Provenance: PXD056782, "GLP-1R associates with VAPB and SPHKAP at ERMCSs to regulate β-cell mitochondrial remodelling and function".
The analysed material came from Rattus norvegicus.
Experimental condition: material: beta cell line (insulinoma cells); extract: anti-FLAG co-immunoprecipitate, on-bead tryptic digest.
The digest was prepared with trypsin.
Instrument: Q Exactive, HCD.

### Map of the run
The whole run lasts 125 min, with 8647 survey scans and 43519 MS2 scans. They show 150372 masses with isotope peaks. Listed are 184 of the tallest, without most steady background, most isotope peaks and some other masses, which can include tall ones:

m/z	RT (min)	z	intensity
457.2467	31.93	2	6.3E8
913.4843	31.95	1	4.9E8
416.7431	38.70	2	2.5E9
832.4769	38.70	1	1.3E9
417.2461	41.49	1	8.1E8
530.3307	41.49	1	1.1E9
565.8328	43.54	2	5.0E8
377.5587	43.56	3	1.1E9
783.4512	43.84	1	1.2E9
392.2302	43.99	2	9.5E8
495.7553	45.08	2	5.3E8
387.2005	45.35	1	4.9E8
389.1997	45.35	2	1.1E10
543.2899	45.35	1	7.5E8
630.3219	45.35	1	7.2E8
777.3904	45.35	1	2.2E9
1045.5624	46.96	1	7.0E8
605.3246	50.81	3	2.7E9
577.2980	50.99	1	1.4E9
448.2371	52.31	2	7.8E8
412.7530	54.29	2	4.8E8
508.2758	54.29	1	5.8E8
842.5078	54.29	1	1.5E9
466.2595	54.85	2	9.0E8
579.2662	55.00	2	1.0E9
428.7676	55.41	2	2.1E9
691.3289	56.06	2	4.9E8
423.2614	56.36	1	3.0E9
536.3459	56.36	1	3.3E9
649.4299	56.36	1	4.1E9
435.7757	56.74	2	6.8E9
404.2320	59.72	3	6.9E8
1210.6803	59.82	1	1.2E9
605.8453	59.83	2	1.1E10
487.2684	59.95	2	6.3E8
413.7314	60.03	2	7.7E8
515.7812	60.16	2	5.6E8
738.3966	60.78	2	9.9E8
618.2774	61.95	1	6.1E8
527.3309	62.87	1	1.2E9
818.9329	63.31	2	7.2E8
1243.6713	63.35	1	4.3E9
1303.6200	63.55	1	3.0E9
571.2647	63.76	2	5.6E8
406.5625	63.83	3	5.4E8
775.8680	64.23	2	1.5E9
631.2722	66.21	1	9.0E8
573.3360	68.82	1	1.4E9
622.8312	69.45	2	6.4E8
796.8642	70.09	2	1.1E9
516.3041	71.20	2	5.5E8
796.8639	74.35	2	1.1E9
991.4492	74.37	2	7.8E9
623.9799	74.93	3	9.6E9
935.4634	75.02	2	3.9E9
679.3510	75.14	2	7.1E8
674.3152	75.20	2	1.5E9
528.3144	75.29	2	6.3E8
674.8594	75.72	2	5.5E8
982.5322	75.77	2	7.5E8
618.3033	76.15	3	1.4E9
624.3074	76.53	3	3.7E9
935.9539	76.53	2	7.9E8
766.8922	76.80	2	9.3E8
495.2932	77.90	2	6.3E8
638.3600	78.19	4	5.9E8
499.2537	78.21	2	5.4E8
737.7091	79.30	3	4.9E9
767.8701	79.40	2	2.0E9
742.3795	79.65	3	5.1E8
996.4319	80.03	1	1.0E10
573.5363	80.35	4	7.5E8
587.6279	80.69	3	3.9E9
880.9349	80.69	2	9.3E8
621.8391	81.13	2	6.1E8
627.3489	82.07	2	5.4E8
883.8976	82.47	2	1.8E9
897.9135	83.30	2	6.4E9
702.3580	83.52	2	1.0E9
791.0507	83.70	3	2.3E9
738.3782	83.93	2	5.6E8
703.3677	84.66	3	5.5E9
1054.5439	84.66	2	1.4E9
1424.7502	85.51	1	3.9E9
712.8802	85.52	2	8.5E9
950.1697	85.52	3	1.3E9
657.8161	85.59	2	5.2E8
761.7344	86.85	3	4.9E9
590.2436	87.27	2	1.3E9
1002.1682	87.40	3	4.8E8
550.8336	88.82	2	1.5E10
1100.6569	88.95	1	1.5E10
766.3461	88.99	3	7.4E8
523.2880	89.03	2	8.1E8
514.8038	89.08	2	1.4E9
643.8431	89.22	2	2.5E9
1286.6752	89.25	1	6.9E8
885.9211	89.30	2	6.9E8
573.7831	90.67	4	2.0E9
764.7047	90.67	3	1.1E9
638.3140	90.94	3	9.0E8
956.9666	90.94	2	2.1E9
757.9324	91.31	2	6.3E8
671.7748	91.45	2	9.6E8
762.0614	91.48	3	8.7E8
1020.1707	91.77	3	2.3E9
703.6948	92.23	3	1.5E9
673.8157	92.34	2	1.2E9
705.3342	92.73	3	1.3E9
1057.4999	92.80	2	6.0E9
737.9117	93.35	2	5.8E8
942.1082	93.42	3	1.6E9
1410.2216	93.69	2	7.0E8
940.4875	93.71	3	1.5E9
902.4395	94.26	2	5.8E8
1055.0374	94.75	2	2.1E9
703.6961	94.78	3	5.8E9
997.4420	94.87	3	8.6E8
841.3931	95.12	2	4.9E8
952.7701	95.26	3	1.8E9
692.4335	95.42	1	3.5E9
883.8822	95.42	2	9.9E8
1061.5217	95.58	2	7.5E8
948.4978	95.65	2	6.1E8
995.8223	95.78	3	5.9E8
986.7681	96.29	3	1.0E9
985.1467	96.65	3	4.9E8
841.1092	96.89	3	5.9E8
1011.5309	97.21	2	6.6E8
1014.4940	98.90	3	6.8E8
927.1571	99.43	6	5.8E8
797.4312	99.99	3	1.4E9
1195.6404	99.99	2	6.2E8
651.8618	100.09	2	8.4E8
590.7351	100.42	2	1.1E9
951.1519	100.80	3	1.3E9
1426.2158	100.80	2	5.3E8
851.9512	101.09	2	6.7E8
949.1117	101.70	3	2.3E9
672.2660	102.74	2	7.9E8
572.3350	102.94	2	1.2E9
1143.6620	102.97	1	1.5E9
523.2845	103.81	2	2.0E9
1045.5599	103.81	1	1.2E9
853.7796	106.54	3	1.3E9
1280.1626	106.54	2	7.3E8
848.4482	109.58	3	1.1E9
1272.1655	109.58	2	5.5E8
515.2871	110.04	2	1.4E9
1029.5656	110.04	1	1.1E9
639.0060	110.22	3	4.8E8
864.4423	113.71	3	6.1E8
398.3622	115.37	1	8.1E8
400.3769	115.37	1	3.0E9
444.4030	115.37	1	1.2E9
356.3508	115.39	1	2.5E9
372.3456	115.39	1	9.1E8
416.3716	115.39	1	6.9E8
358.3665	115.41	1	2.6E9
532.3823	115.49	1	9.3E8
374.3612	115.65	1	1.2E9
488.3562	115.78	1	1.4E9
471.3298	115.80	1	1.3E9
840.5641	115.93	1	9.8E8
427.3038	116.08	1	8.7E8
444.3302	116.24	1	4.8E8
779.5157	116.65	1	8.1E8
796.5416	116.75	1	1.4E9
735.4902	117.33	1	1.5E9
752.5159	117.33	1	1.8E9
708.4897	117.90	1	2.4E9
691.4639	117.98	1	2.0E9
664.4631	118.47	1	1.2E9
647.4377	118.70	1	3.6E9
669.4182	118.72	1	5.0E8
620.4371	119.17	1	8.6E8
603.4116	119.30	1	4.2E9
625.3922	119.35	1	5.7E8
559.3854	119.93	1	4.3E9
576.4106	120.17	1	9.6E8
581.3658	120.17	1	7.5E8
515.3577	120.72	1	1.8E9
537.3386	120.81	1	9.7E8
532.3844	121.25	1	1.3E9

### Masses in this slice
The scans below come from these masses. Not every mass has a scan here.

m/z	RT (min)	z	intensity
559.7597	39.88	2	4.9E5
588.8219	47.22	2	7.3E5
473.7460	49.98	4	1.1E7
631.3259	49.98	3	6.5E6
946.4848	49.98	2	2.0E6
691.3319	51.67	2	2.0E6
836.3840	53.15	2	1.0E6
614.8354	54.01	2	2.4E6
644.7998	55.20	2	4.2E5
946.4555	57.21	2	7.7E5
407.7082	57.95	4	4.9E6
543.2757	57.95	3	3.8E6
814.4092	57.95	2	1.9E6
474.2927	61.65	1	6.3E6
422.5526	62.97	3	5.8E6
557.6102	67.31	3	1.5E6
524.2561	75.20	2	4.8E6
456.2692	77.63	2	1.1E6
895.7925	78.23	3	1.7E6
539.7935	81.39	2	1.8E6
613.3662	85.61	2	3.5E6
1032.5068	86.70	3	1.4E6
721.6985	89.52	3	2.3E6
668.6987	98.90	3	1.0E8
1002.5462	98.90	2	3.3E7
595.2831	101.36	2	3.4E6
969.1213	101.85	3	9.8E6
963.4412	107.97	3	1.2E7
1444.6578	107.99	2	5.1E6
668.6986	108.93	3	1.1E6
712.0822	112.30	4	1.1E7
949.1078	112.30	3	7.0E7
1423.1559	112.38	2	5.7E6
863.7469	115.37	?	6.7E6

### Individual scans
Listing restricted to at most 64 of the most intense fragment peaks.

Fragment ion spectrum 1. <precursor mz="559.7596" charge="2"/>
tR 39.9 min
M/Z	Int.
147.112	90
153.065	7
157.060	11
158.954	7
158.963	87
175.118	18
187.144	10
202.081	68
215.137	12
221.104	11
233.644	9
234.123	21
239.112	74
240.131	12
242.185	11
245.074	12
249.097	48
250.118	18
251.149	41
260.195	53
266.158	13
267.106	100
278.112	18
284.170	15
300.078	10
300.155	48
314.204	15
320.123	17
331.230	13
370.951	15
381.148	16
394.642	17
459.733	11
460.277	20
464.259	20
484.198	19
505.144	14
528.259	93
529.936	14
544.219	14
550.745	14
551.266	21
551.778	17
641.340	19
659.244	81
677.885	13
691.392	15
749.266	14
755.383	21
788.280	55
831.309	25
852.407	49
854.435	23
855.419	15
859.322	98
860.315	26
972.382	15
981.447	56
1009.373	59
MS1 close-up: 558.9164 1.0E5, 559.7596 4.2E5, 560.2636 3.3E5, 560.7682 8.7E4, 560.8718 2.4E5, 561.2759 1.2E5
Identified fragments: 147.112 -> y(1) +K, 260.195 -> y(2) +L, 331.230 -> y(3) +A, 460.277 -> y(4) +E, 852.407 -> y(7) +NYD, 981.447 -> y(8) +E, 267.106 -> b(2) +HE, 381.148 -> b(3) +N, 544.219 -> b(4) +Y, 659.244 -> b(5) +D, 788.280 -> b(6) +E, 394.642 -> b(6)++, 859.322 -> b(7) +A, 972.382 -> b(8) +L, 242.185 -> y(2)-H2O, 314.204 -> y(3)-NH3, 249.097 -> b(2)-H2O, 239.112 -> a(2), 550.745 -> p-H2O++, 245.074 -> internal DE, 250.118 -> internal NY-CO, 278.112 -> internal NY
Top hit: HENYDEALK
Confidence: 0.99

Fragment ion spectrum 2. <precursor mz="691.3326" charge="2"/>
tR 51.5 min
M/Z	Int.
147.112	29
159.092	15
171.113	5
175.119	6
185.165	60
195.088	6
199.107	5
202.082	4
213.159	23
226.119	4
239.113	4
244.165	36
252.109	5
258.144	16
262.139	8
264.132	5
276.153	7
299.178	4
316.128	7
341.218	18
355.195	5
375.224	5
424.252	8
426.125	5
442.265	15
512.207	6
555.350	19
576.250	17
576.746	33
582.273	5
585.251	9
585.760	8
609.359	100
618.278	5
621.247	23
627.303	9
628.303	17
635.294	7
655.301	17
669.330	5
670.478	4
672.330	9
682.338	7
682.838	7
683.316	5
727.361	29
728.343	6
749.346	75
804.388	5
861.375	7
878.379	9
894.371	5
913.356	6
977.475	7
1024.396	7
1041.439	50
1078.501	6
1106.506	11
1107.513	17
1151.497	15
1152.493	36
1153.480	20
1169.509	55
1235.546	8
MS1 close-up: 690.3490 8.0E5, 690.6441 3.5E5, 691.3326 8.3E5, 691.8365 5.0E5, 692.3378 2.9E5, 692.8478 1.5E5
Identified fragments: 147.112 -> y(1) +K, 276.153 -> y(2) +E, 727.361 -> y(6), 878.379 -> y(7) +E[+21.9819], 1041.439 -> y(8) +Y, 1169.509 -> y(9) +Q, 585.251 -> y(9)++, 213.159 -> b(2) +LV, 341.218 -> b(3) +Q, 655.301 -> b(5) +YE[+21.9819], 977.475 -> b(8) +PPQ, 1106.506 -> b(9) +E, 1235.546 -> b(10) +E, 258.144 -> y(2)-H2O, 1151.497 -> y(9)-H2O, 1152.493 -> y(9)-NH3, 576.250 -> y(9)-H2O++, 576.746 -> y(9)-NH3++, 185.165 -> a(2), 627.303 -> a(5), 682.338 -> p-H2O++, 226.119 -> internal PQ, 682.838 -> p-H2O++ isotope
Top hit: LVQYEPPQEEK with a sodium ion in place of a proton (+21.982 Da); the site is not settled
Confidence: 0.90

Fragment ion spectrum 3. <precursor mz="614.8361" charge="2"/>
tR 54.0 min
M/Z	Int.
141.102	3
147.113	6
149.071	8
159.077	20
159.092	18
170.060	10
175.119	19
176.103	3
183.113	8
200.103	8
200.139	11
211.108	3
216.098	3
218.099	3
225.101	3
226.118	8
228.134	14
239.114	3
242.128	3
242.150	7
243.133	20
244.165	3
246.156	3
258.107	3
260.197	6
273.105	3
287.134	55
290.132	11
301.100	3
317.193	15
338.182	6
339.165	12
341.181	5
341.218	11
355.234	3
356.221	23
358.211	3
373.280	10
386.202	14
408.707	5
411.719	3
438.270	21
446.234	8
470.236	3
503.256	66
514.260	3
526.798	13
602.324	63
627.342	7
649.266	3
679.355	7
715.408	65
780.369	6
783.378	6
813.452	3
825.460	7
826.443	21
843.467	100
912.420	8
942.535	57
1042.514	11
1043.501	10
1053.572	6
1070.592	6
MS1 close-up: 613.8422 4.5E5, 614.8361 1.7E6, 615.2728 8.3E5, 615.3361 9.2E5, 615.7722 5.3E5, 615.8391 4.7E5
Identified fragments: 175.119 -> y(1) +R, 246.156 -> y(2) +A, 317.193 -> y(3) +A, 446.234 -> y(4) +E, 503.256 -> y(5) +G, 602.324 -> y(6) +V, 715.408 -> y(7) +L, 358.211 -> y(7)++, 843.467 -> y(8) +Q, 942.535 -> y(9) +V, 1070.592 -> y(10) +Q, 159.077 -> b(2) +SA, 287.134 -> b(3) +Q, 386.202 -> b(4) +V, 514.260 -> b(5) +Q, 627.342 -> b(6) +L, 825.460 -> y(8)-H2O, 826.443 -> y(8)-NH3, 1053.572 -> y(10)-NH3, 526.798 -> y(10)-H2O++, 200.103 -> internal AQ, 200.139 -> internal QV-CO, 228.134 -> internal QV, 242.150 -> internal QL, 258.107 -> internal GEA, 341.218 -> internal VQL
Top hit: SAQVQLVGEAAR
Confidence: 0.99

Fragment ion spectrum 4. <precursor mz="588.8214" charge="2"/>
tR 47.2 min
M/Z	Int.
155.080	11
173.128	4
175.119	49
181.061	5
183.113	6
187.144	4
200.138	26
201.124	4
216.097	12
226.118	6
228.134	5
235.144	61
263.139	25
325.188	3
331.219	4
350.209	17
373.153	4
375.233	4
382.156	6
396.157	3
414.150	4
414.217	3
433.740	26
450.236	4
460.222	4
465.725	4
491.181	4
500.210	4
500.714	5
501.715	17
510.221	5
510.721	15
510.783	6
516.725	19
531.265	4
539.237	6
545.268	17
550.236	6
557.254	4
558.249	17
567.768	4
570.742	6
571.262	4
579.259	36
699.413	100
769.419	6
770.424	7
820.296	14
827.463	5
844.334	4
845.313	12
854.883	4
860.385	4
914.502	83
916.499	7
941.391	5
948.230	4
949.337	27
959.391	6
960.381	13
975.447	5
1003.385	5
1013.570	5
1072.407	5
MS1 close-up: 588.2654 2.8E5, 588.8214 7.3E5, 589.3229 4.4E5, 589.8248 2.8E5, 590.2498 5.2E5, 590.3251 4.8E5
Identified fragments: 175.119 -> y(1) +R, 375.233 -> y(3) +VT, 699.413 -> y(6) +PQV, 350.209 -> y(6)++, 827.463 -> y(7) +Q, 914.502 -> y(8) +S, 1013.570 -> y(9) +V, 263.139 -> b(2) +YV, 460.222 -> b(4)-H2O, 558.249 -> b(5)-NH3, 235.144 -> a(2), 173.128 -> internal VT-CO, 183.113 -> internal VT-H2O, 200.138 -> internal QV-CO, 201.124 -> internal VT, 216.097 -> internal SQ, 226.118 -> internal QP, 228.134 -> internal QV, 325.188 -> internal PQV
Top hit: YVSQPQVVTR
Confidence: 0.99

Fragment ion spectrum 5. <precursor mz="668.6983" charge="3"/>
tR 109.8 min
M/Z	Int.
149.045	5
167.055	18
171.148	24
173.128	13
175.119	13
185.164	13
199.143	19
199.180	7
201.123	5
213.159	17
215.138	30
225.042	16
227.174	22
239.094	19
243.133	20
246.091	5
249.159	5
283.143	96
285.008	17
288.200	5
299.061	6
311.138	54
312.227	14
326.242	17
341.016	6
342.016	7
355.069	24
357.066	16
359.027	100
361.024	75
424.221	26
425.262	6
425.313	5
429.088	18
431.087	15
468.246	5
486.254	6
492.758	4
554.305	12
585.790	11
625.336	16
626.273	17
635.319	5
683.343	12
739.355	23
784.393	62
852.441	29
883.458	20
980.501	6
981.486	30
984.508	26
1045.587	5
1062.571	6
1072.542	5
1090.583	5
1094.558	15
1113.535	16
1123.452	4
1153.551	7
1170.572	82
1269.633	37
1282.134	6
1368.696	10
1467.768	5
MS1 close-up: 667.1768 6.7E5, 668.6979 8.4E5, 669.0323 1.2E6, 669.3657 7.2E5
Identified fragments: 175.119 -> y(1) +R, 288.200 -> y(2) +L, 425.262 -> y(3) +H, 554.305 -> y(4) +E, 683.343 -> y(5) +E, 784.393 -> y(6) +T, 883.458 -> y(7) +V, 984.508 -> y(8) +T, 492.758 -> y(8)++, 1113.535 -> y(9) +E, 1170.572 -> y(10) +G, 585.790 -> y(10)++, 1269.633 -> y(11) +V, 635.319 -> y(11)++, 1368.696 -> y(12) +V, 1467.768 -> y(13) +V, 311.138 -> b(2) +FY, 424.221 -> b(3) +L, 1153.551 -> y(10)-NH3, 283.143 -> a(2), 171.148 -> internal VV-CO, 173.128 -> internal TV-CO, 185.164 -> internal LV-CO, 199.143 -> internal VV, 199.180 -> internal LL-CO, 201.123 -> internal TV, 213.159 -> internal LV, 227.174 -> internal LL, 312.227 -> internal LVV, 326.242 -> internal LLV, 425.313 -> internal LLVV
Top hit: FYLLVVVGETVTEEHLR
Confidence: 0.99

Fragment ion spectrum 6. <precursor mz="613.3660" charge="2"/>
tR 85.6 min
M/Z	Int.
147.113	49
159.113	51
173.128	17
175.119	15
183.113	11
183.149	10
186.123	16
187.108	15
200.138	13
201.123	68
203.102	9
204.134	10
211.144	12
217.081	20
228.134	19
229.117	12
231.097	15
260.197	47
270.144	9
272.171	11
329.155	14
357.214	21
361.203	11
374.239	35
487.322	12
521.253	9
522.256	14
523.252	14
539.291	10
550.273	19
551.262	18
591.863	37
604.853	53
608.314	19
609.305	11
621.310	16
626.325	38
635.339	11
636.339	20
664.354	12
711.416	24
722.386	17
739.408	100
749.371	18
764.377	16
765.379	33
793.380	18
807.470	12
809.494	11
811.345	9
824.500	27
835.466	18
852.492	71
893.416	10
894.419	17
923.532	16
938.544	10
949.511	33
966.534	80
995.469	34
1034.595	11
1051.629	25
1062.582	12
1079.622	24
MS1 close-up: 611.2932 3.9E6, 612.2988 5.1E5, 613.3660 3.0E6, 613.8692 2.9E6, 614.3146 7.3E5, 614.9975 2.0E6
Identified fragments: 147.113 -> y(1) +K, 260.197 -> y(2) +L, 374.239 -> y(3) +N, 487.322 -> y(4) +I, 329.155 -> b(2) +[+43.0058]-RE, 539.291 -> b(4) +PL, 626.325 -> b(5) +S, 739.408 -> b(6) +L, 852.492 -> b(7) +I, 966.534 -> b(8) +N, 1079.622 -> b(9) +L, 357.214 -> y(3)-NH3, 608.314 -> b(5)-H2O, 722.386 -> b(6)-NH3, 361.203 -> b(6)-H2O++, 835.466 -> b(7)-NH3, 949.511 -> b(8)-NH3, 1062.582 -> b(9)-NH3, 711.416 -> a(6), 824.500 -> a(7), 938.544 -> a(8), 1051.629 -> a(9), 604.853 -> p-NH3++, 173.128 -> internal LS-CO, 183.113 -> internal LS-H2O, 183.149 -> internal PL-CO, 200.138 -> internal IN-CO, 201.123 -> internal LS, 211.144 -> internal PL, 228.134 -> internal IN
Top hit: [+43.0058]-REPLSLINLK
Confidence: 0.75

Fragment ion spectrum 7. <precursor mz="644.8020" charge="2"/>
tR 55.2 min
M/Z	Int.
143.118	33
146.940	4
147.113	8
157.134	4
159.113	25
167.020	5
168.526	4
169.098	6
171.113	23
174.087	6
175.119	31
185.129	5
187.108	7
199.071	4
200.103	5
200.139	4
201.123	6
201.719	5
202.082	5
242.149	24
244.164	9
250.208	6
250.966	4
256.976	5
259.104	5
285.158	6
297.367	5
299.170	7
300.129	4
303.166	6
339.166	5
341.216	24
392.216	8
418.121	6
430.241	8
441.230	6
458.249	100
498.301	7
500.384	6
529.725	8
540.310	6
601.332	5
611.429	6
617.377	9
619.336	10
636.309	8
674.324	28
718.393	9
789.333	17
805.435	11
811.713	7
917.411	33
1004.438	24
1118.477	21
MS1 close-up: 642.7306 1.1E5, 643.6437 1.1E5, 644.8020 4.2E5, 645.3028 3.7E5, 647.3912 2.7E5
Identified fragments: 175.119 -> y(1) +R, 458.249 -> y(3) +PW, 674.324 -> y(5) +TD, 917.411 -> y(8) +GAD, 1004.438 -> y(9) +S, 1118.477 -> y(10) +N, 171.113 -> b(2) +AV, 285.158 -> b(3) +N, 441.230 -> y(3)-NH3, 143.118 -> a(2), 174.087 -> internal NS-CO, 202.082 -> internal NS, 259.104 -> internal NSG
Top hit: AVNSGADTDPWR
Confidence: 0.98

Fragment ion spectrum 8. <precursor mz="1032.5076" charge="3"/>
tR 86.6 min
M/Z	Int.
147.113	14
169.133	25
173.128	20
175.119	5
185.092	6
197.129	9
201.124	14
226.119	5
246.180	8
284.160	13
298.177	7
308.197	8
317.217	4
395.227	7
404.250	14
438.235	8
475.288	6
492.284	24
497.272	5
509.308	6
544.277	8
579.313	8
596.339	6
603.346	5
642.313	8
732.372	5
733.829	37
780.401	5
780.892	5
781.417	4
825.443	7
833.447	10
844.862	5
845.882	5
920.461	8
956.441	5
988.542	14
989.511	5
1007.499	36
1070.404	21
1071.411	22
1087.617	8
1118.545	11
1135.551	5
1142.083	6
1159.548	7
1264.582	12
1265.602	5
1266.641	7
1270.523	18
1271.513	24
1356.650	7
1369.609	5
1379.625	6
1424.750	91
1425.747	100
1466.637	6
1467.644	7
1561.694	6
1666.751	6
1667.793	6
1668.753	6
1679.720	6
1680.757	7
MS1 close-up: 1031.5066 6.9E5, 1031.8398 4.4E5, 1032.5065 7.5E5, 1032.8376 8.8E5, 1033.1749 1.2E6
Identified fragments: 147.113 -> y(1) +K, 246.180 -> y(2) +V, 317.217 -> y(3) +A, 404.250 -> y(4) +S, 475.288 -> y(5) +A, 603.346 -> y(6) +Q, 833.447 -> y(8) +TE, 920.461 -> y(9) +S, 1007.499 -> y(10) +S, 1135.551 -> y(11) +Q, 1379.625 -> y(13) +DE, 1679.720 -> y(16) +GEN, 201.124 -> b(2) +TV, 298.177 -> b(3) +P, 579.313 -> b(6) +SPP, 1118.545 -> y(11)-NH3, 173.128 -> a(2), 284.160 -> internal VPS, 308.197 -> internal PPI, 395.227 -> internal SPPI, 492.284 -> internal PSPPI, 509.308 -> internal PQALV
Top hit: TVPSPPISPQALVEGENDEQSSTEQASAVK
Confidence: 0.99

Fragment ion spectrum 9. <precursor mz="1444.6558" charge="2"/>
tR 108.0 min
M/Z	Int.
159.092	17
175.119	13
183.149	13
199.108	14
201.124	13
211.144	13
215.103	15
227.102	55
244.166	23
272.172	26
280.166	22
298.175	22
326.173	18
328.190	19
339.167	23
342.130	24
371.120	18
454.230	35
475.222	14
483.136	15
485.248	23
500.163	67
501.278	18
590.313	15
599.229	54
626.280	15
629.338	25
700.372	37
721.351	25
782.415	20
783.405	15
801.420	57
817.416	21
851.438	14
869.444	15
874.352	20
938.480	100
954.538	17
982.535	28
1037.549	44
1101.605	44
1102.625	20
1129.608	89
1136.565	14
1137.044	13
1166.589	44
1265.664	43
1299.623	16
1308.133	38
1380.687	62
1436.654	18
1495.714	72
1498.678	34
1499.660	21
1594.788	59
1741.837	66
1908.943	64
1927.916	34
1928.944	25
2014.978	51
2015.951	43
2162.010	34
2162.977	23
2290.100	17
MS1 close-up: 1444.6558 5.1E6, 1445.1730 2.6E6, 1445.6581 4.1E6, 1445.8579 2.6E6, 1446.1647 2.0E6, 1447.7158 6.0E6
Identified fragments: 175.119 -> y(1) +R, 272.172 -> y(2) +P, 501.278 -> y(4) +TQ, 629.338 -> y(5) +Q, 700.372 -> y(6) +A, 801.420 -> y(7) +T, 938.480 -> y(8) +H, 1037.549 -> y(9) +V, 1166.589 -> y(10) +E, 1265.664 -> y(11) +V, 1380.687 -> y(12) +D, 1495.714 -> y(13) +D, 1594.788 -> y(14) +V, 1741.837 -> y(15) +F, 1927.916 -> y(16) +W, 2014.978 -> y(17) +S, 2162.010 -> y(18) +F, 2290.100 -> y(19) +Q, 1308.133 -> y(22)++ +PEV, 371.120 -> b(3) +[+43.0058]-DDP, 500.163 -> b(4) +E, 599.229 -> b(5) +V, 874.352 -> b(7) +QF, 783.405 -> y(7)-H2O, 1137.044 -> y(19)-NH3++, 1299.623 -> y(22)-NH3++, 199.108 -> internal PE-CO, 215.103 -> internal VD, 227.102 -> internal PE, 326.173 -> internal PEV, 328.190 -> internal VEV, 342.130 -> internal DPE, 454.230 -> internal PEVQ, 159.092 -> imm W
Top hit: [+43.0058]-DDPEVQFSWFVDDVEVHTAQTQPR
Confidence: 0.85

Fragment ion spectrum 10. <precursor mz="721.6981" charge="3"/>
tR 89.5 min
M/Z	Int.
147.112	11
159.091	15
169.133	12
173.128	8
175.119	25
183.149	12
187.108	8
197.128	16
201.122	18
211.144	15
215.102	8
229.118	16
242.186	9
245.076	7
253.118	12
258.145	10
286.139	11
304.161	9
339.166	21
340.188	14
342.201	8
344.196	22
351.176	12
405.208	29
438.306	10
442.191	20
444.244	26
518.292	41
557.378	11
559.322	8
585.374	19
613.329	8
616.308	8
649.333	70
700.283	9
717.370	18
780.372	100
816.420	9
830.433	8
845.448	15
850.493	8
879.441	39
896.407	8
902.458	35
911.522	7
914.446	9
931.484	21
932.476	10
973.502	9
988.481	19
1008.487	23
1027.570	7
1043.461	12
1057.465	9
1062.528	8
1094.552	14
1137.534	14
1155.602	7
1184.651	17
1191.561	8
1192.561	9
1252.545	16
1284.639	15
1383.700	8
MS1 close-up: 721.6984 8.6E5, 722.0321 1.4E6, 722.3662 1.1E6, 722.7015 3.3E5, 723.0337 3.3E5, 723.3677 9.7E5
Identified fragments: 175.119 -> y(1) +R, 304.161 -> y(2) +E, 405.208 -> y(3) +T, 518.292 -> y(4) +L, 649.333 -> y(5) +M, 780.372 -> y(6) +M, 879.441 -> y(7) +V, 1008.487 -> y(8) +E, 1137.534 -> y(9) +E, 1252.545 -> y(10) +D, 242.186 -> b(2) +KL, 438.306 -> b(4) +PV, 585.374 -> b(5) +F, 1155.602 -> b(10), 1284.639 -> b(11) +E, 1383.700 -> b(12) +V, 211.144 -> b(4)-NH3++, 557.378 -> a(5), 169.133 -> internal PV-CO, 197.128 -> internal PV, 201.122 -> internal EV-CO, 229.118 -> internal EV, 245.076 -> internal DE, 344.196 -> internal PVF, 442.191 -> internal PTQD
Top hit: KLPVFPTQDEEVMMLTER
Confidence: 0.99

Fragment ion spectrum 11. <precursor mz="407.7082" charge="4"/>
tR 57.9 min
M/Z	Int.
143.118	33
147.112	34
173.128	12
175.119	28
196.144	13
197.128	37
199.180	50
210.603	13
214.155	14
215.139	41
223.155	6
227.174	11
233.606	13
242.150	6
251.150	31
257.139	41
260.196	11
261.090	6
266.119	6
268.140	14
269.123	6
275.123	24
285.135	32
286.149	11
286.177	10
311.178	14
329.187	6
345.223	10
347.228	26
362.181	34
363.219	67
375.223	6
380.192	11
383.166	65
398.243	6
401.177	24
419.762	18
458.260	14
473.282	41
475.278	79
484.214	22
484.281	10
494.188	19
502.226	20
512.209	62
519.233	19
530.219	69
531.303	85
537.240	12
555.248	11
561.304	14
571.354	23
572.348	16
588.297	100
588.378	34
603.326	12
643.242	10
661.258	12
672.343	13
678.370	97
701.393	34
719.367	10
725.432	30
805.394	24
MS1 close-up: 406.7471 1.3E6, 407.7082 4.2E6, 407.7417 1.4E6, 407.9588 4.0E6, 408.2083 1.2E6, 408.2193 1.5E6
Identified fragments: 147.112 -> y(1) +K, 260.196 -> y(2) +L, 347.228 -> y(3) +S, 725.432 -> y(6) +HLQ, 363.219 -> y(6)++, 419.762 -> y(7)++ +I, 484.281 -> y(8)++ +E, 286.149 -> b(2) +ER, 401.177 -> b(3) +D, 530.219 -> b(4) +E, 661.258 -> b(5) +M, 458.260 -> y(4)-NH3, 286.177 -> y(5)-NH3++, 475.278 -> y(8)-H2O++, 268.140 -> b(2)-H2O, 269.123 -> b(2)-NH3, 383.166 -> b(3)-H2O, 512.209 -> b(4)-H2O, 643.242 -> b(5)-H2O, 502.226 -> a(4), 362.181 -> internal EIH-H2O, 380.192 -> internal EIH
Top hit: ERDEMEIHLQSLK
Confidence: 0.99

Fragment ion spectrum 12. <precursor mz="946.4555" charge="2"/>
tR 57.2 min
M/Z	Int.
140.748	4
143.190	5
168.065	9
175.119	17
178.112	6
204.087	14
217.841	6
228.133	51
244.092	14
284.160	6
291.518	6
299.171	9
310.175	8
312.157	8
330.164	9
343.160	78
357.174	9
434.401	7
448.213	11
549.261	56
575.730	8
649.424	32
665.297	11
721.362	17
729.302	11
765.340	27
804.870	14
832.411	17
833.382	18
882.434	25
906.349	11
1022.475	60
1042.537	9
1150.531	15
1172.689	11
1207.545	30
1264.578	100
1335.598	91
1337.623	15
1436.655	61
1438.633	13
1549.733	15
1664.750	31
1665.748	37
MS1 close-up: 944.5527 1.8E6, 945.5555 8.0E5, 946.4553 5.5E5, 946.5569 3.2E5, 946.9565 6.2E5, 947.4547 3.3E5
Identified fragments: 175.119 -> y(1) +R, 448.213 -> y(4) +GSE, 549.261 -> y(5) +T, 765.340 -> y(7) +TD, 1022.475 -> y(10) +GSL, 1150.531 -> y(11) +Q, 1207.545 -> y(12) +G, 1264.578 -> y(13) +G, 1335.598 -> y(14) +A, 1436.655 -> y(15) +T, 1549.733 -> y(16) +L, 1664.750 -> y(17) +D, 228.133 -> b(2) +VQ, 343.160 -> b(3) +D, 244.092 -> internal QD, 312.157 -> internal DLT-H2O, 330.164 -> internal DLT, 357.174 -> internal QDL, 1665.748 -> y(17) isotope
Top hit: VQDLTAGGQGSLTDTGSER
Confidence: 0.99

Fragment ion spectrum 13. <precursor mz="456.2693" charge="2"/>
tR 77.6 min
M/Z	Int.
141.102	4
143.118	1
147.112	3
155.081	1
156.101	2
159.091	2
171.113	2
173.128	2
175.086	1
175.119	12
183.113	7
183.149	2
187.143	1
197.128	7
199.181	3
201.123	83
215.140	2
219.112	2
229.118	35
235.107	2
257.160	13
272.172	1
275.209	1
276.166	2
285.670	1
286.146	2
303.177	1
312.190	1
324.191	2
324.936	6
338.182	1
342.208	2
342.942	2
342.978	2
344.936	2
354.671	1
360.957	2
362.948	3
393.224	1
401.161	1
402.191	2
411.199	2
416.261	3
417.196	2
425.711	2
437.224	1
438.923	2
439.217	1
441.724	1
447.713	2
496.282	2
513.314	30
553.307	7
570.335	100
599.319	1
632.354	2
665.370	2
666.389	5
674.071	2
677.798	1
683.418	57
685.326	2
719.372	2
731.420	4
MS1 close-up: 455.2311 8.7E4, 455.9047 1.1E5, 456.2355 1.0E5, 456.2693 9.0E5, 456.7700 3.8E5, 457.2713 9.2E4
Identified fragments: 175.119 -> y(1) +R, 303.177 -> y(2) +Q, 416.261 -> y(3) +L, 513.314 -> y(4) +P, 257.160 -> y(4)++, 570.335 -> y(5) +G, 285.670 -> y(5)++, 683.418 -> y(6) +L, 229.118 -> b(2) +DL, 553.307 -> y(5)-NH3, 666.389 -> y(6)-NH3, 324.191 -> b(3)-H2O, 201.123 -> a(2), 143.118 -> internal LG-CO, 155.081 -> internal GP, 171.113 -> internal LG
Top hit: DLLGPLQR
Confidence: 0.99

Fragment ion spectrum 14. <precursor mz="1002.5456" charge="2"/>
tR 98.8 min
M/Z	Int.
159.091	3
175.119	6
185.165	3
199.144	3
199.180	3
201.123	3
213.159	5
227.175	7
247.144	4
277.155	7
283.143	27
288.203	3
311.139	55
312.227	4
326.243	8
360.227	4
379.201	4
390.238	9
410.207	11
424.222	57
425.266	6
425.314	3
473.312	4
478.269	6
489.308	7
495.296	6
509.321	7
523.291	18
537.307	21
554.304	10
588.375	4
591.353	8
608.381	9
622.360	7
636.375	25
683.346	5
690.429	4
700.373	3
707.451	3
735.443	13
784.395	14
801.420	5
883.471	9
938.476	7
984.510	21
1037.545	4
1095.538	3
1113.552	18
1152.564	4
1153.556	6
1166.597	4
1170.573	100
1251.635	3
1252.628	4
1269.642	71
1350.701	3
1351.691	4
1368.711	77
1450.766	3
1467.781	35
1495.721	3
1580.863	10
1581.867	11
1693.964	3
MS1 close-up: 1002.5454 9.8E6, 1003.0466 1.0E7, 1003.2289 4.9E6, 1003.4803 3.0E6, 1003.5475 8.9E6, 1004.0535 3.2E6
The same neutral mass as scan 5, in a different charge state, but 11 min earlier. Shared peaks include that scan's y(6), y(7), y(8), y(9), y(10), y(11), y(12) and y(13).
Identified fragments: 175.119 -> y(1) +R, 288.203 -> y(2) +L, 425.266 -> y(3) +H, 554.304 -> y(4) +E, 683.346 -> y(5) +E, 784.395 -> y(6) +T, 883.471 -> y(7) +V, 984.510 -> y(8) +T, 1113.552 -> y(9) +E, 1170.573 -> y(10) +G, 1269.642 -> y(11) +V, 1368.711 -> y(12) +V, 1467.781 -> y(13) +V, 1580.863 -> y(14) +L, 311.139 -> b(2) +FY, 424.222 -> b(3) +L, 537.307 -> b(4) +L, 636.375 -> b(5) +V, 735.443 -> b(6) +V, 1095.538 -> y(9)-H2O, 1152.564 -> y(10)-H2O, 1153.556 -> y(10)-NH3, 1251.635 -> y(11)-H2O, 1350.701 -> y(12)-H2O, 1351.691 -> y(12)-NH3, 283.143 -> a(2), 608.381 -> a(5), 707.451 -> a(6), 185.165 -> internal LV-CO, 199.144 -> internal VV, 199.180 -> internal LL-CO, 201.123 -> internal TV, 213.159 -> internal LV, 227.175 -> internal LL, 277.155 -> internal YL, 312.227 -> internal LVV, 326.243 -> internal LLV, 390.238 -> internal YLL, 425.314 -> internal LLVV, 489.308 -> internal YLLV, 1252.628 -> y(11)-H2O isotope, 1581.867 -> y(14) isotope
Top hit: FYLLVVVGETVTEEHLR
Confidence: 0.99

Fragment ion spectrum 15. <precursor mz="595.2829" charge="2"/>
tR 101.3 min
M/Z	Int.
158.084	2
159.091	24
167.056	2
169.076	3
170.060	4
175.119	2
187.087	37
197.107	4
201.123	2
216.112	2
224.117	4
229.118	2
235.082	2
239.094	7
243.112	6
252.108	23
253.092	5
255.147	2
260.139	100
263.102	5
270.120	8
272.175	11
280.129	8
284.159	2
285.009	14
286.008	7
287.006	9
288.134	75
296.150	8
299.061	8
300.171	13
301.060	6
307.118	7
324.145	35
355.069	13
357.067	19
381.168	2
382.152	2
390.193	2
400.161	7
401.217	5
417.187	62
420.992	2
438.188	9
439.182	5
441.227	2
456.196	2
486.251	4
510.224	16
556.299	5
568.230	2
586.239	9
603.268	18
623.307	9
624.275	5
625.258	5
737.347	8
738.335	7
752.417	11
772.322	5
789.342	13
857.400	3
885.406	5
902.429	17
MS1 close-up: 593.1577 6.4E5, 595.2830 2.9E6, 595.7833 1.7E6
Identified fragments: 280.129 -> y(2) +NF, 417.187 -> y(3) +H, 603.268 -> y(4) +W, 789.342 -> y(5) +W, 902.429 -> y(6) +L, 288.134 -> b(2) +TW, 401.217 -> b(3) +L, 263.102 -> y(2)-NH3, 400.161 -> y(3)-NH3, 586.239 -> y(4)-NH3, 772.322 -> y(5)-NH3, 885.406 -> y(6)-NH3, 270.120 -> b(2)-H2O, 260.139 -> a(2), 252.108 -> internal HN, 272.175 -> internal WL-CO, 296.150 -> internal WH-CO, 300.171 -> internal WL, 324.145 -> internal WH, 438.188 -> internal WHN, 486.251 -> internal WLW, 510.224 -> internal WWH, 623.307 -> internal LWWH, 159.091 -> imm W
Top hit: TWLWWHNF
Confidence: 0.99

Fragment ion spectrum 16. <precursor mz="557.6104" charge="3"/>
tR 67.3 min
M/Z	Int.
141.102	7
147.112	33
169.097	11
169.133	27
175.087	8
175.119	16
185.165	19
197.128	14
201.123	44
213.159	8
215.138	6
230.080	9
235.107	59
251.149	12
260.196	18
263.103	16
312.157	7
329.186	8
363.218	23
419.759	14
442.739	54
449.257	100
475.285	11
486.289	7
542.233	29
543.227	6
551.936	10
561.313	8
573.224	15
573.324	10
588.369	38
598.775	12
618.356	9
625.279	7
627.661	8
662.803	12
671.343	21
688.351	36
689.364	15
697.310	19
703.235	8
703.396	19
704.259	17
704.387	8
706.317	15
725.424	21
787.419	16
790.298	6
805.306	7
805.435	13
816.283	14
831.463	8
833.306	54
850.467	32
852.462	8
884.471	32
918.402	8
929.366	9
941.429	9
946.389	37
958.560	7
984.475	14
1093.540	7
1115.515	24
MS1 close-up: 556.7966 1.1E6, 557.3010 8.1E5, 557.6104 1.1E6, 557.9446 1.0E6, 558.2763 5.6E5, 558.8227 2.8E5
Identified fragments: 147.112 -> y(1) +K, 260.196 -> y(2) +L, 475.285 -> y(4) +QS, 588.369 -> y(5) +L, 725.424 -> y(6) +H, 363.218 -> y(6)++, 419.759 -> y(7)++ +I, 573.224 -> b(4), 704.259 -> b(5) +M, 833.306 -> b(6) +E, 946.389 -> b(7) +I, 542.233 -> b(8)++ +H, 598.775 -> b(9)++ +L, 662.803 -> b(10)++ +Q, 706.317 -> b(11)++ +S, 816.283 -> b(6)-NH3, 929.366 -> b(7)-NH3, 697.310 -> b(11)-H2O++, 805.306 -> a(6), 551.936 -> p-NH3+++
Top hit: [+43.0058]-ERDEMEIHLQSLK
Confidence: 0.25

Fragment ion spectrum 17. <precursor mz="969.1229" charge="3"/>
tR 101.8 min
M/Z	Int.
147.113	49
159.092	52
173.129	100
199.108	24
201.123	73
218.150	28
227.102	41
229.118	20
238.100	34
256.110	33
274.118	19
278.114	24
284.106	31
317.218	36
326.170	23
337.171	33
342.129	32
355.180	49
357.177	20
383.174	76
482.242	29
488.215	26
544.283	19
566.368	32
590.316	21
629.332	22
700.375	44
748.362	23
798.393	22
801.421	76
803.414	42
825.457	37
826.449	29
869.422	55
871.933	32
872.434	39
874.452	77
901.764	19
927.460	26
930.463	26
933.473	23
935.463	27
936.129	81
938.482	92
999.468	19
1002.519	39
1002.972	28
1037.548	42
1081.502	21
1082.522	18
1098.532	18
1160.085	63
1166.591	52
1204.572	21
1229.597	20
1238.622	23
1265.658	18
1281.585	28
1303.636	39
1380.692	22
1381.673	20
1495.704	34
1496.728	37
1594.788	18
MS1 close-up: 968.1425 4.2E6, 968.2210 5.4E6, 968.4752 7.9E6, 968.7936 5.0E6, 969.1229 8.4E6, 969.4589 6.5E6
Identified fragments: none
Top hit: unknown

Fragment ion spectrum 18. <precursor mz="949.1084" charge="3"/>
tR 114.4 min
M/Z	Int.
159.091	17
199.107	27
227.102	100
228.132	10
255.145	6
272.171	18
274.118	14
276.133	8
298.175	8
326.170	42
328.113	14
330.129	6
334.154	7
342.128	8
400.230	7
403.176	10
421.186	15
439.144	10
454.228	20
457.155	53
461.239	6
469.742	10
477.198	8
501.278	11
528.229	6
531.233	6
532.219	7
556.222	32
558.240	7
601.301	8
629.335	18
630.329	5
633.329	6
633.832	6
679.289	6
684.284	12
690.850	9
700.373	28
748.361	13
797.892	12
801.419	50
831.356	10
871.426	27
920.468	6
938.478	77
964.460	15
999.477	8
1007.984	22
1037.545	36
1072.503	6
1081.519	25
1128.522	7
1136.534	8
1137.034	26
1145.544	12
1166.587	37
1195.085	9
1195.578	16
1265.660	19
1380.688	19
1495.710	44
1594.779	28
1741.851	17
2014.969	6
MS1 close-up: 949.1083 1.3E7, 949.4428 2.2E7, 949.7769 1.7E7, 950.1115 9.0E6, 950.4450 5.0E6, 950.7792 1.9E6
Relative to scan 9, this peptide measures about 42.99 Da lighter. Shared peaks include that scan's y(9), y(10), y(11), y(12), y(13), y(14), y(15) and y(17). Moved by the same mass: that scan's b(5) to 556.222, b(7) to 831.356.
Identified fragments: 272.171 -> y(2) +PR, 400.230 -> y(3) +Q, 501.278 -> y(4) +T, 629.335 -> y(5) +Q, 700.373 -> y(6) +A, 801.419 -> y(7) +T, 938.478 -> y(8) +H, 469.742 -> y(8)++, 1037.545 -> y(9) +V, 1166.587 -> y(10) +E, 1265.660 -> y(11) +V, 633.329 -> y(11)++, 1380.688 -> y(12) +D, 690.850 -> y(12)++, 1495.710 -> y(13) +D, 748.361 -> y(13)++, 1594.779 -> y(14) +V, 797.892 -> y(14)++, 1741.851 -> y(15) +F, 871.426 -> y(15)++, 964.460 -> y(16)++ +W, 2014.969 -> y(17) +S, 1007.984 -> y(17)++, 1081.519 -> y(18)++ +F, 1145.544 -> y(19)++ +Q, 1195.085 -> y(20)++ +V, 328.113 -> b(3) +DDP, 457.155 -> b(4) +E, 556.222 -> b(5) +V, 684.284 -> b(6) +Q, 831.356 -> b(7) +F, 255.145 -> y(2)-NH3, 920.468 -> y(8)-H2O, 999.477 -> y(17)-NH3++, 1072.503 -> y(18)-H2O++, 1136.534 -> y(19)-H2O++, 1137.034 -> y(19)-NH3++, 439.144 -> b(4)-H2O, 528.229 -> a(5), 199.107 -> internal PE-CO, 227.102 -> internal PE, 228.132 -> internal VQ, 274.118 -> internal SW, 276.133 -> internal QF, 326.170 -> internal PEV, 330.129 -> internal VDD, 334.154 -> internal WF, 342.128 -> internal DPE, 403.176 -> internal FSW-H2O, 421.186 -> internal FSW, 454.228 -> internal PEVQ, 477.198 -> internal FVDD, 601.301 -> internal PEVQF, 159.091 -> imm W, 633.832 -> y(11)++ isotope, 1195.578 -> y(20)++ isotope
Top hit: DDPEVQFSWFVDDVEVHTAQTQPR
Confidence: 0.99

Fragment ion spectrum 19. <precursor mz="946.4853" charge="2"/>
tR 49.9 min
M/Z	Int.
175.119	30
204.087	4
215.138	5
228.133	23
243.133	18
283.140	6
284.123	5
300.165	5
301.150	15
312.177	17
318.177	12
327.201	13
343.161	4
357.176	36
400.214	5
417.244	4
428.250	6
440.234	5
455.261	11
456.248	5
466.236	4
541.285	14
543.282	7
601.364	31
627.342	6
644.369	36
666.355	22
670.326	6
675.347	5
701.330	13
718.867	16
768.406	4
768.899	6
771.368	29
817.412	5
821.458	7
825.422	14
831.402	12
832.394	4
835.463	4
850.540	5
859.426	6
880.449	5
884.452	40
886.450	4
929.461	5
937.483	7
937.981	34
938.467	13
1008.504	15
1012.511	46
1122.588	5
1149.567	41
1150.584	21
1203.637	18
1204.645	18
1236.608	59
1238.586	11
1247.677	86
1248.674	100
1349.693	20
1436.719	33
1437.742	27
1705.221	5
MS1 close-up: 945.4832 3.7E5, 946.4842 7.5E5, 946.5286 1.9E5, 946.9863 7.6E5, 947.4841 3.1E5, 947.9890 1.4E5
Identified fragments: 175.119 -> y(1) +R, 312.177 -> y(2) +H, 440.234 -> y(3) +Q, 541.285 -> y(4) +T, 670.326 -> y(5) +E, 771.368 -> y(6) +T, 884.452 -> y(7) +L, 1012.511 -> y(8) +Q, 1149.567 -> y(9) +H, 1236.608 -> y(10) +S, 1349.693 -> y(11) +L, 675.347 -> y(11)++, 1436.719 -> y(12) +S, 718.867 -> y(12)++, 768.406 -> y(13)++ +V, 825.422 -> y(14)++ +N, 243.133 -> b(2) +LE, 357.176 -> b(3) +N, 456.248 -> b(4) +V, 543.282 -> b(5) +S, 880.449 -> b(8) +LSH, 1008.504 -> b(9) +Q, 859.426 -> b(15)++, 666.355 -> y(11)-H2O++, 1204.645 -> b(11)-H2O, 215.138 -> a(2), 428.250 -> a(4), 937.483 -> p-H2O++, 937.981 -> p-NH3++, 283.140 -> internal NVS-H2O, 301.150 -> internal NVS, 343.161 -> internal ENV, 466.236 -> internal LSHQ
Top hit: LENVSLSHQLTETQHR
Confidence: 0.99

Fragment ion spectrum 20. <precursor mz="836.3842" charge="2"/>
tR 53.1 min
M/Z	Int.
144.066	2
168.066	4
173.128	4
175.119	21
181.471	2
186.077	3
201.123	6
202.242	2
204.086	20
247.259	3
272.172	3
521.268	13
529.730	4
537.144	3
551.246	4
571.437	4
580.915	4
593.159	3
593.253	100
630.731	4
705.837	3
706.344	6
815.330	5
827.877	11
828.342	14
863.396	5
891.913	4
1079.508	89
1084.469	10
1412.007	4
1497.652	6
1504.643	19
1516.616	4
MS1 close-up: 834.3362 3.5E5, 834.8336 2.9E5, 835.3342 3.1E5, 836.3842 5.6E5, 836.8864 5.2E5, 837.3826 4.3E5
Identified fragments: none
Top hit: no confident match

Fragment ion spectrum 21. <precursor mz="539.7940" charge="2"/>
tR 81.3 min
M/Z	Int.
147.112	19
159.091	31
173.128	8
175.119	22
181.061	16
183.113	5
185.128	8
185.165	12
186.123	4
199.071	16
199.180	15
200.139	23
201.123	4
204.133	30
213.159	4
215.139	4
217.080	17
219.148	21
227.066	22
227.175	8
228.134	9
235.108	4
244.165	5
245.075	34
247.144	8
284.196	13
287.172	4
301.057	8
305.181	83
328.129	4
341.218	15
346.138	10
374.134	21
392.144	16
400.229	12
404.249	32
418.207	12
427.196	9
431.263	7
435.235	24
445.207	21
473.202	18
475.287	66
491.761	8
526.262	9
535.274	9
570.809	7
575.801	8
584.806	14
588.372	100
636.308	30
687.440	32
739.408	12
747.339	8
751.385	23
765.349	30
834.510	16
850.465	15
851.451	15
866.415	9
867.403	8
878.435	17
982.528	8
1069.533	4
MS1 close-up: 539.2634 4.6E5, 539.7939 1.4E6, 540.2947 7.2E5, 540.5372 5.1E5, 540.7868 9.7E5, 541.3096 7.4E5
Identified fragments: 147.112 -> y(1) +K, 204.133 -> y(2) +G, 305.181 -> y(3) +T, 404.249 -> y(4) +V, 475.287 -> y(5) +A, 588.372 -> y(6) +L, 687.440 -> y(7) +V, 834.510 -> y(8) +F, 245.075 -> b(2) +ED, 392.144 -> b(3) +F, 186.123 -> y(2)-H2O, 287.172 -> y(3)-H2O, 227.066 -> b(2)-H2O, 374.134 -> b(3)-H2O, 473.202 -> b(4)-H2O, 217.080 -> a(2), 173.128 -> internal VT-CO, 183.113 -> internal VT-H2O, 185.128 -> internal LA, 185.165 -> internal VL-CO, 201.123 -> internal VT, 213.159 -> internal VL, 219.148 -> internal FV-CO, 247.144 -> internal FV, 284.196 -> internal VLA, 431.263 -> internal FVLA
Top hit: EDFVLAVTGK
Confidence: 0.99

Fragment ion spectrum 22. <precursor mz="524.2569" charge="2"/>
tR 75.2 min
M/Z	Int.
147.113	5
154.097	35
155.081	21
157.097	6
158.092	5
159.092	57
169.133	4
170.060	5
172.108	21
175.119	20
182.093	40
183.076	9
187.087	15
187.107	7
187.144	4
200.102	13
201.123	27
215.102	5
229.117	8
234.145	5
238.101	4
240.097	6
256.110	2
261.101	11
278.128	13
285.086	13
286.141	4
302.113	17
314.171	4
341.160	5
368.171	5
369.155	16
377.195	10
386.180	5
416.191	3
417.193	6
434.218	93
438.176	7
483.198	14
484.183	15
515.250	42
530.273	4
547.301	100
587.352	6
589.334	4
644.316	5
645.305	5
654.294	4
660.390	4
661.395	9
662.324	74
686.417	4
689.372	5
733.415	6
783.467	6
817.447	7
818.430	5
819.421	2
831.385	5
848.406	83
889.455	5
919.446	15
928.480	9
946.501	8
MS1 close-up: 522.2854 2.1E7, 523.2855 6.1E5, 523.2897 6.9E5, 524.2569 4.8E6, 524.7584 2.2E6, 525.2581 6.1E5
Identified fragments: 175.119 -> y(1) +R, 278.128 -> y(2) +C, 377.195 -> y(3) +V, 434.218 -> y(4) +G, 547.301 -> y(5) +L, 662.324 -> y(6) +D, 848.406 -> y(7) +W, 919.446 -> y(8) +A, 200.102 -> b(2) +QA, 386.180 -> b(3) +W, 158.092 -> y(1)-NH3, 261.101 -> y(2)-NH3, 417.193 -> y(4)-NH3, 530.273 -> y(5)-NH3, 644.316 -> y(6)-H2O, 645.305 -> y(6)-NH3, 831.385 -> y(7)-NH3, 416.191 -> y(7)-NH3++, 182.093 -> b(2)-H2O, 183.076 -> b(2)-NH3, 368.171 -> b(3)-H2O, 369.155 -> b(3)-NH3, 483.198 -> b(4)-H2O, 484.183 -> b(4)-NH3, 172.108 -> a(2), 515.250 -> p-H2O++, 157.097 -> internal GV, 201.123 -> internal DL-CO, 229.117 -> internal DL, 286.141 -> internal DLG, 302.113 -> internal WD, 159.092 -> imm W
Top hit: QAWDLGVCR
Confidence: 0.99

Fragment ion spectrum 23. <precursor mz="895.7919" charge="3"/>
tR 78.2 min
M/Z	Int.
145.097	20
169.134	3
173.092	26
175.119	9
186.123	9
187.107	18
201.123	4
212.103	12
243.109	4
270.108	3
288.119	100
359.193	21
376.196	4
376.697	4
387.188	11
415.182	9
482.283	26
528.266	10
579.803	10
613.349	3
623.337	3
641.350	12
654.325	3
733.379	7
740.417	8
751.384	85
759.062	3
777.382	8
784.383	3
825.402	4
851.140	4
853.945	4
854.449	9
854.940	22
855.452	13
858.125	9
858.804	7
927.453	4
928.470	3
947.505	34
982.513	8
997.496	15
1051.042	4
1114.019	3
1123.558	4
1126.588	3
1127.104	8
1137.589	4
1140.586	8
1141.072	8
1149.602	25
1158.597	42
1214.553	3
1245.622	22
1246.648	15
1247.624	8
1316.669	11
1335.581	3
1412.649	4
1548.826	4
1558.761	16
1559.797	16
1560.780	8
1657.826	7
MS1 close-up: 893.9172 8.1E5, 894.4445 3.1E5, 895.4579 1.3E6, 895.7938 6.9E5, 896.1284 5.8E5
Identified fragments: 175.119 -> y(1) +R, 482.283 -> y(4) +GLH, 654.325 -> y(6) +GD, 751.384 -> y(7) +P, 376.196 -> y(7)++, 947.505 -> y(9) +PV, 1158.597 -> y(11) +PN, 579.803 -> y(11)++, 1245.622 -> y(12) +S, 1316.669 -> y(13) +A, 1558.761 -> y(15) +NQ, 1657.826 -> y(16) +V, 1149.602 -> y(22)++, 173.092 -> b(2) +TA, 288.119 -> b(3) +D, 387.188 -> b(4) +V, 1126.588 -> b(11), 733.379 -> y(7)-H2O, 1140.586 -> y(11)-H2O, 1141.072 -> y(22)-NH3++, 270.108 -> b(3)-H2O, 145.097 -> a(2), 359.193 -> a(4), 212.103 -> internal PN, 243.109 -> internal NQ, 415.182 -> internal PTSE, 528.266 -> internal PTSEL, 641.350 -> internal PTSELL, 376.697 -> y(7)++ isotope
Top hit: TADVPTSELLVNQASPNPVPGDGLHR as its M+1 isotope
Confidence: 0.99

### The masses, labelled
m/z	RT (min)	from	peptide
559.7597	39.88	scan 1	HENYDEALK
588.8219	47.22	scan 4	YVSQPQVVTR
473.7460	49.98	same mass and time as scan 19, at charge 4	LENVSLSHQLTETQHR
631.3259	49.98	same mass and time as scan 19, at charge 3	LENVSLSHQLTETQHR
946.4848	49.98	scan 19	LENVSLSHQLTETQHR
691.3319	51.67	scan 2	LVQYEPPQEEK, carrying a sodium ion in place of a proton (+21.982 Da) at an undetermined site
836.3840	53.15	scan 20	no label
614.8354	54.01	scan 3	SAQVQLVGEAAR
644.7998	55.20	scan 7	AVNSGADTDPWR
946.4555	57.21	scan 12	VQDLTAGGQGSLTDTGSER
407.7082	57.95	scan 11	ERDEMEIHLQSLK
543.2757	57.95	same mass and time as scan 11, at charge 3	ERDEMEIHLQSLK
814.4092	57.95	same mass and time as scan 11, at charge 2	ERDEMEIHLQSLK
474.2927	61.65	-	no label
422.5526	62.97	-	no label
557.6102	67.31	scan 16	[+43.0058]-ERDEMEIHLQSLK (only a guess)
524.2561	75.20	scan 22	QAWDLGVCR
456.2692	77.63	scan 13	DLLGPLQR
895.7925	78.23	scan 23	TADVPTSELLVNQASPNPVPGDGLHR as its M+1 isotope
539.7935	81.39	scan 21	EDFVLAVTGK
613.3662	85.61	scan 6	[+43.0058]-REPLSLINLK (uncertain)
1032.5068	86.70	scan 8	TVPSPPISPQALVEGENDEQSSTEQASAVK
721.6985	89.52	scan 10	KLPVFPTQDEEVMMLTER
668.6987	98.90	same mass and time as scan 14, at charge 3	FYLLVVVGETVTEEHLR
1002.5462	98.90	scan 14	FYLLVVVGETVTEEHLR
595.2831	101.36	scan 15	TWLWWHNF
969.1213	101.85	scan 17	no label
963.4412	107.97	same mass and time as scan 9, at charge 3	[+43.0058]-DDPEVQFSWFVDDVEVHTAQTQPR
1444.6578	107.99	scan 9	[+43.0058]-DDPEVQFSWFVDDVEVHTAQTQPR
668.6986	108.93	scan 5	FYLLVVVGETVTEEHLR
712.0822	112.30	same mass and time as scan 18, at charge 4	DDPEVQFSWFVDDVEVHTAQTQPR
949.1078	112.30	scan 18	DDPEVQFSWFVDDVEVHTAQTQPR
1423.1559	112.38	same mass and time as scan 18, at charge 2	DDPEVQFSWFVDDVEVHTAQTQPR
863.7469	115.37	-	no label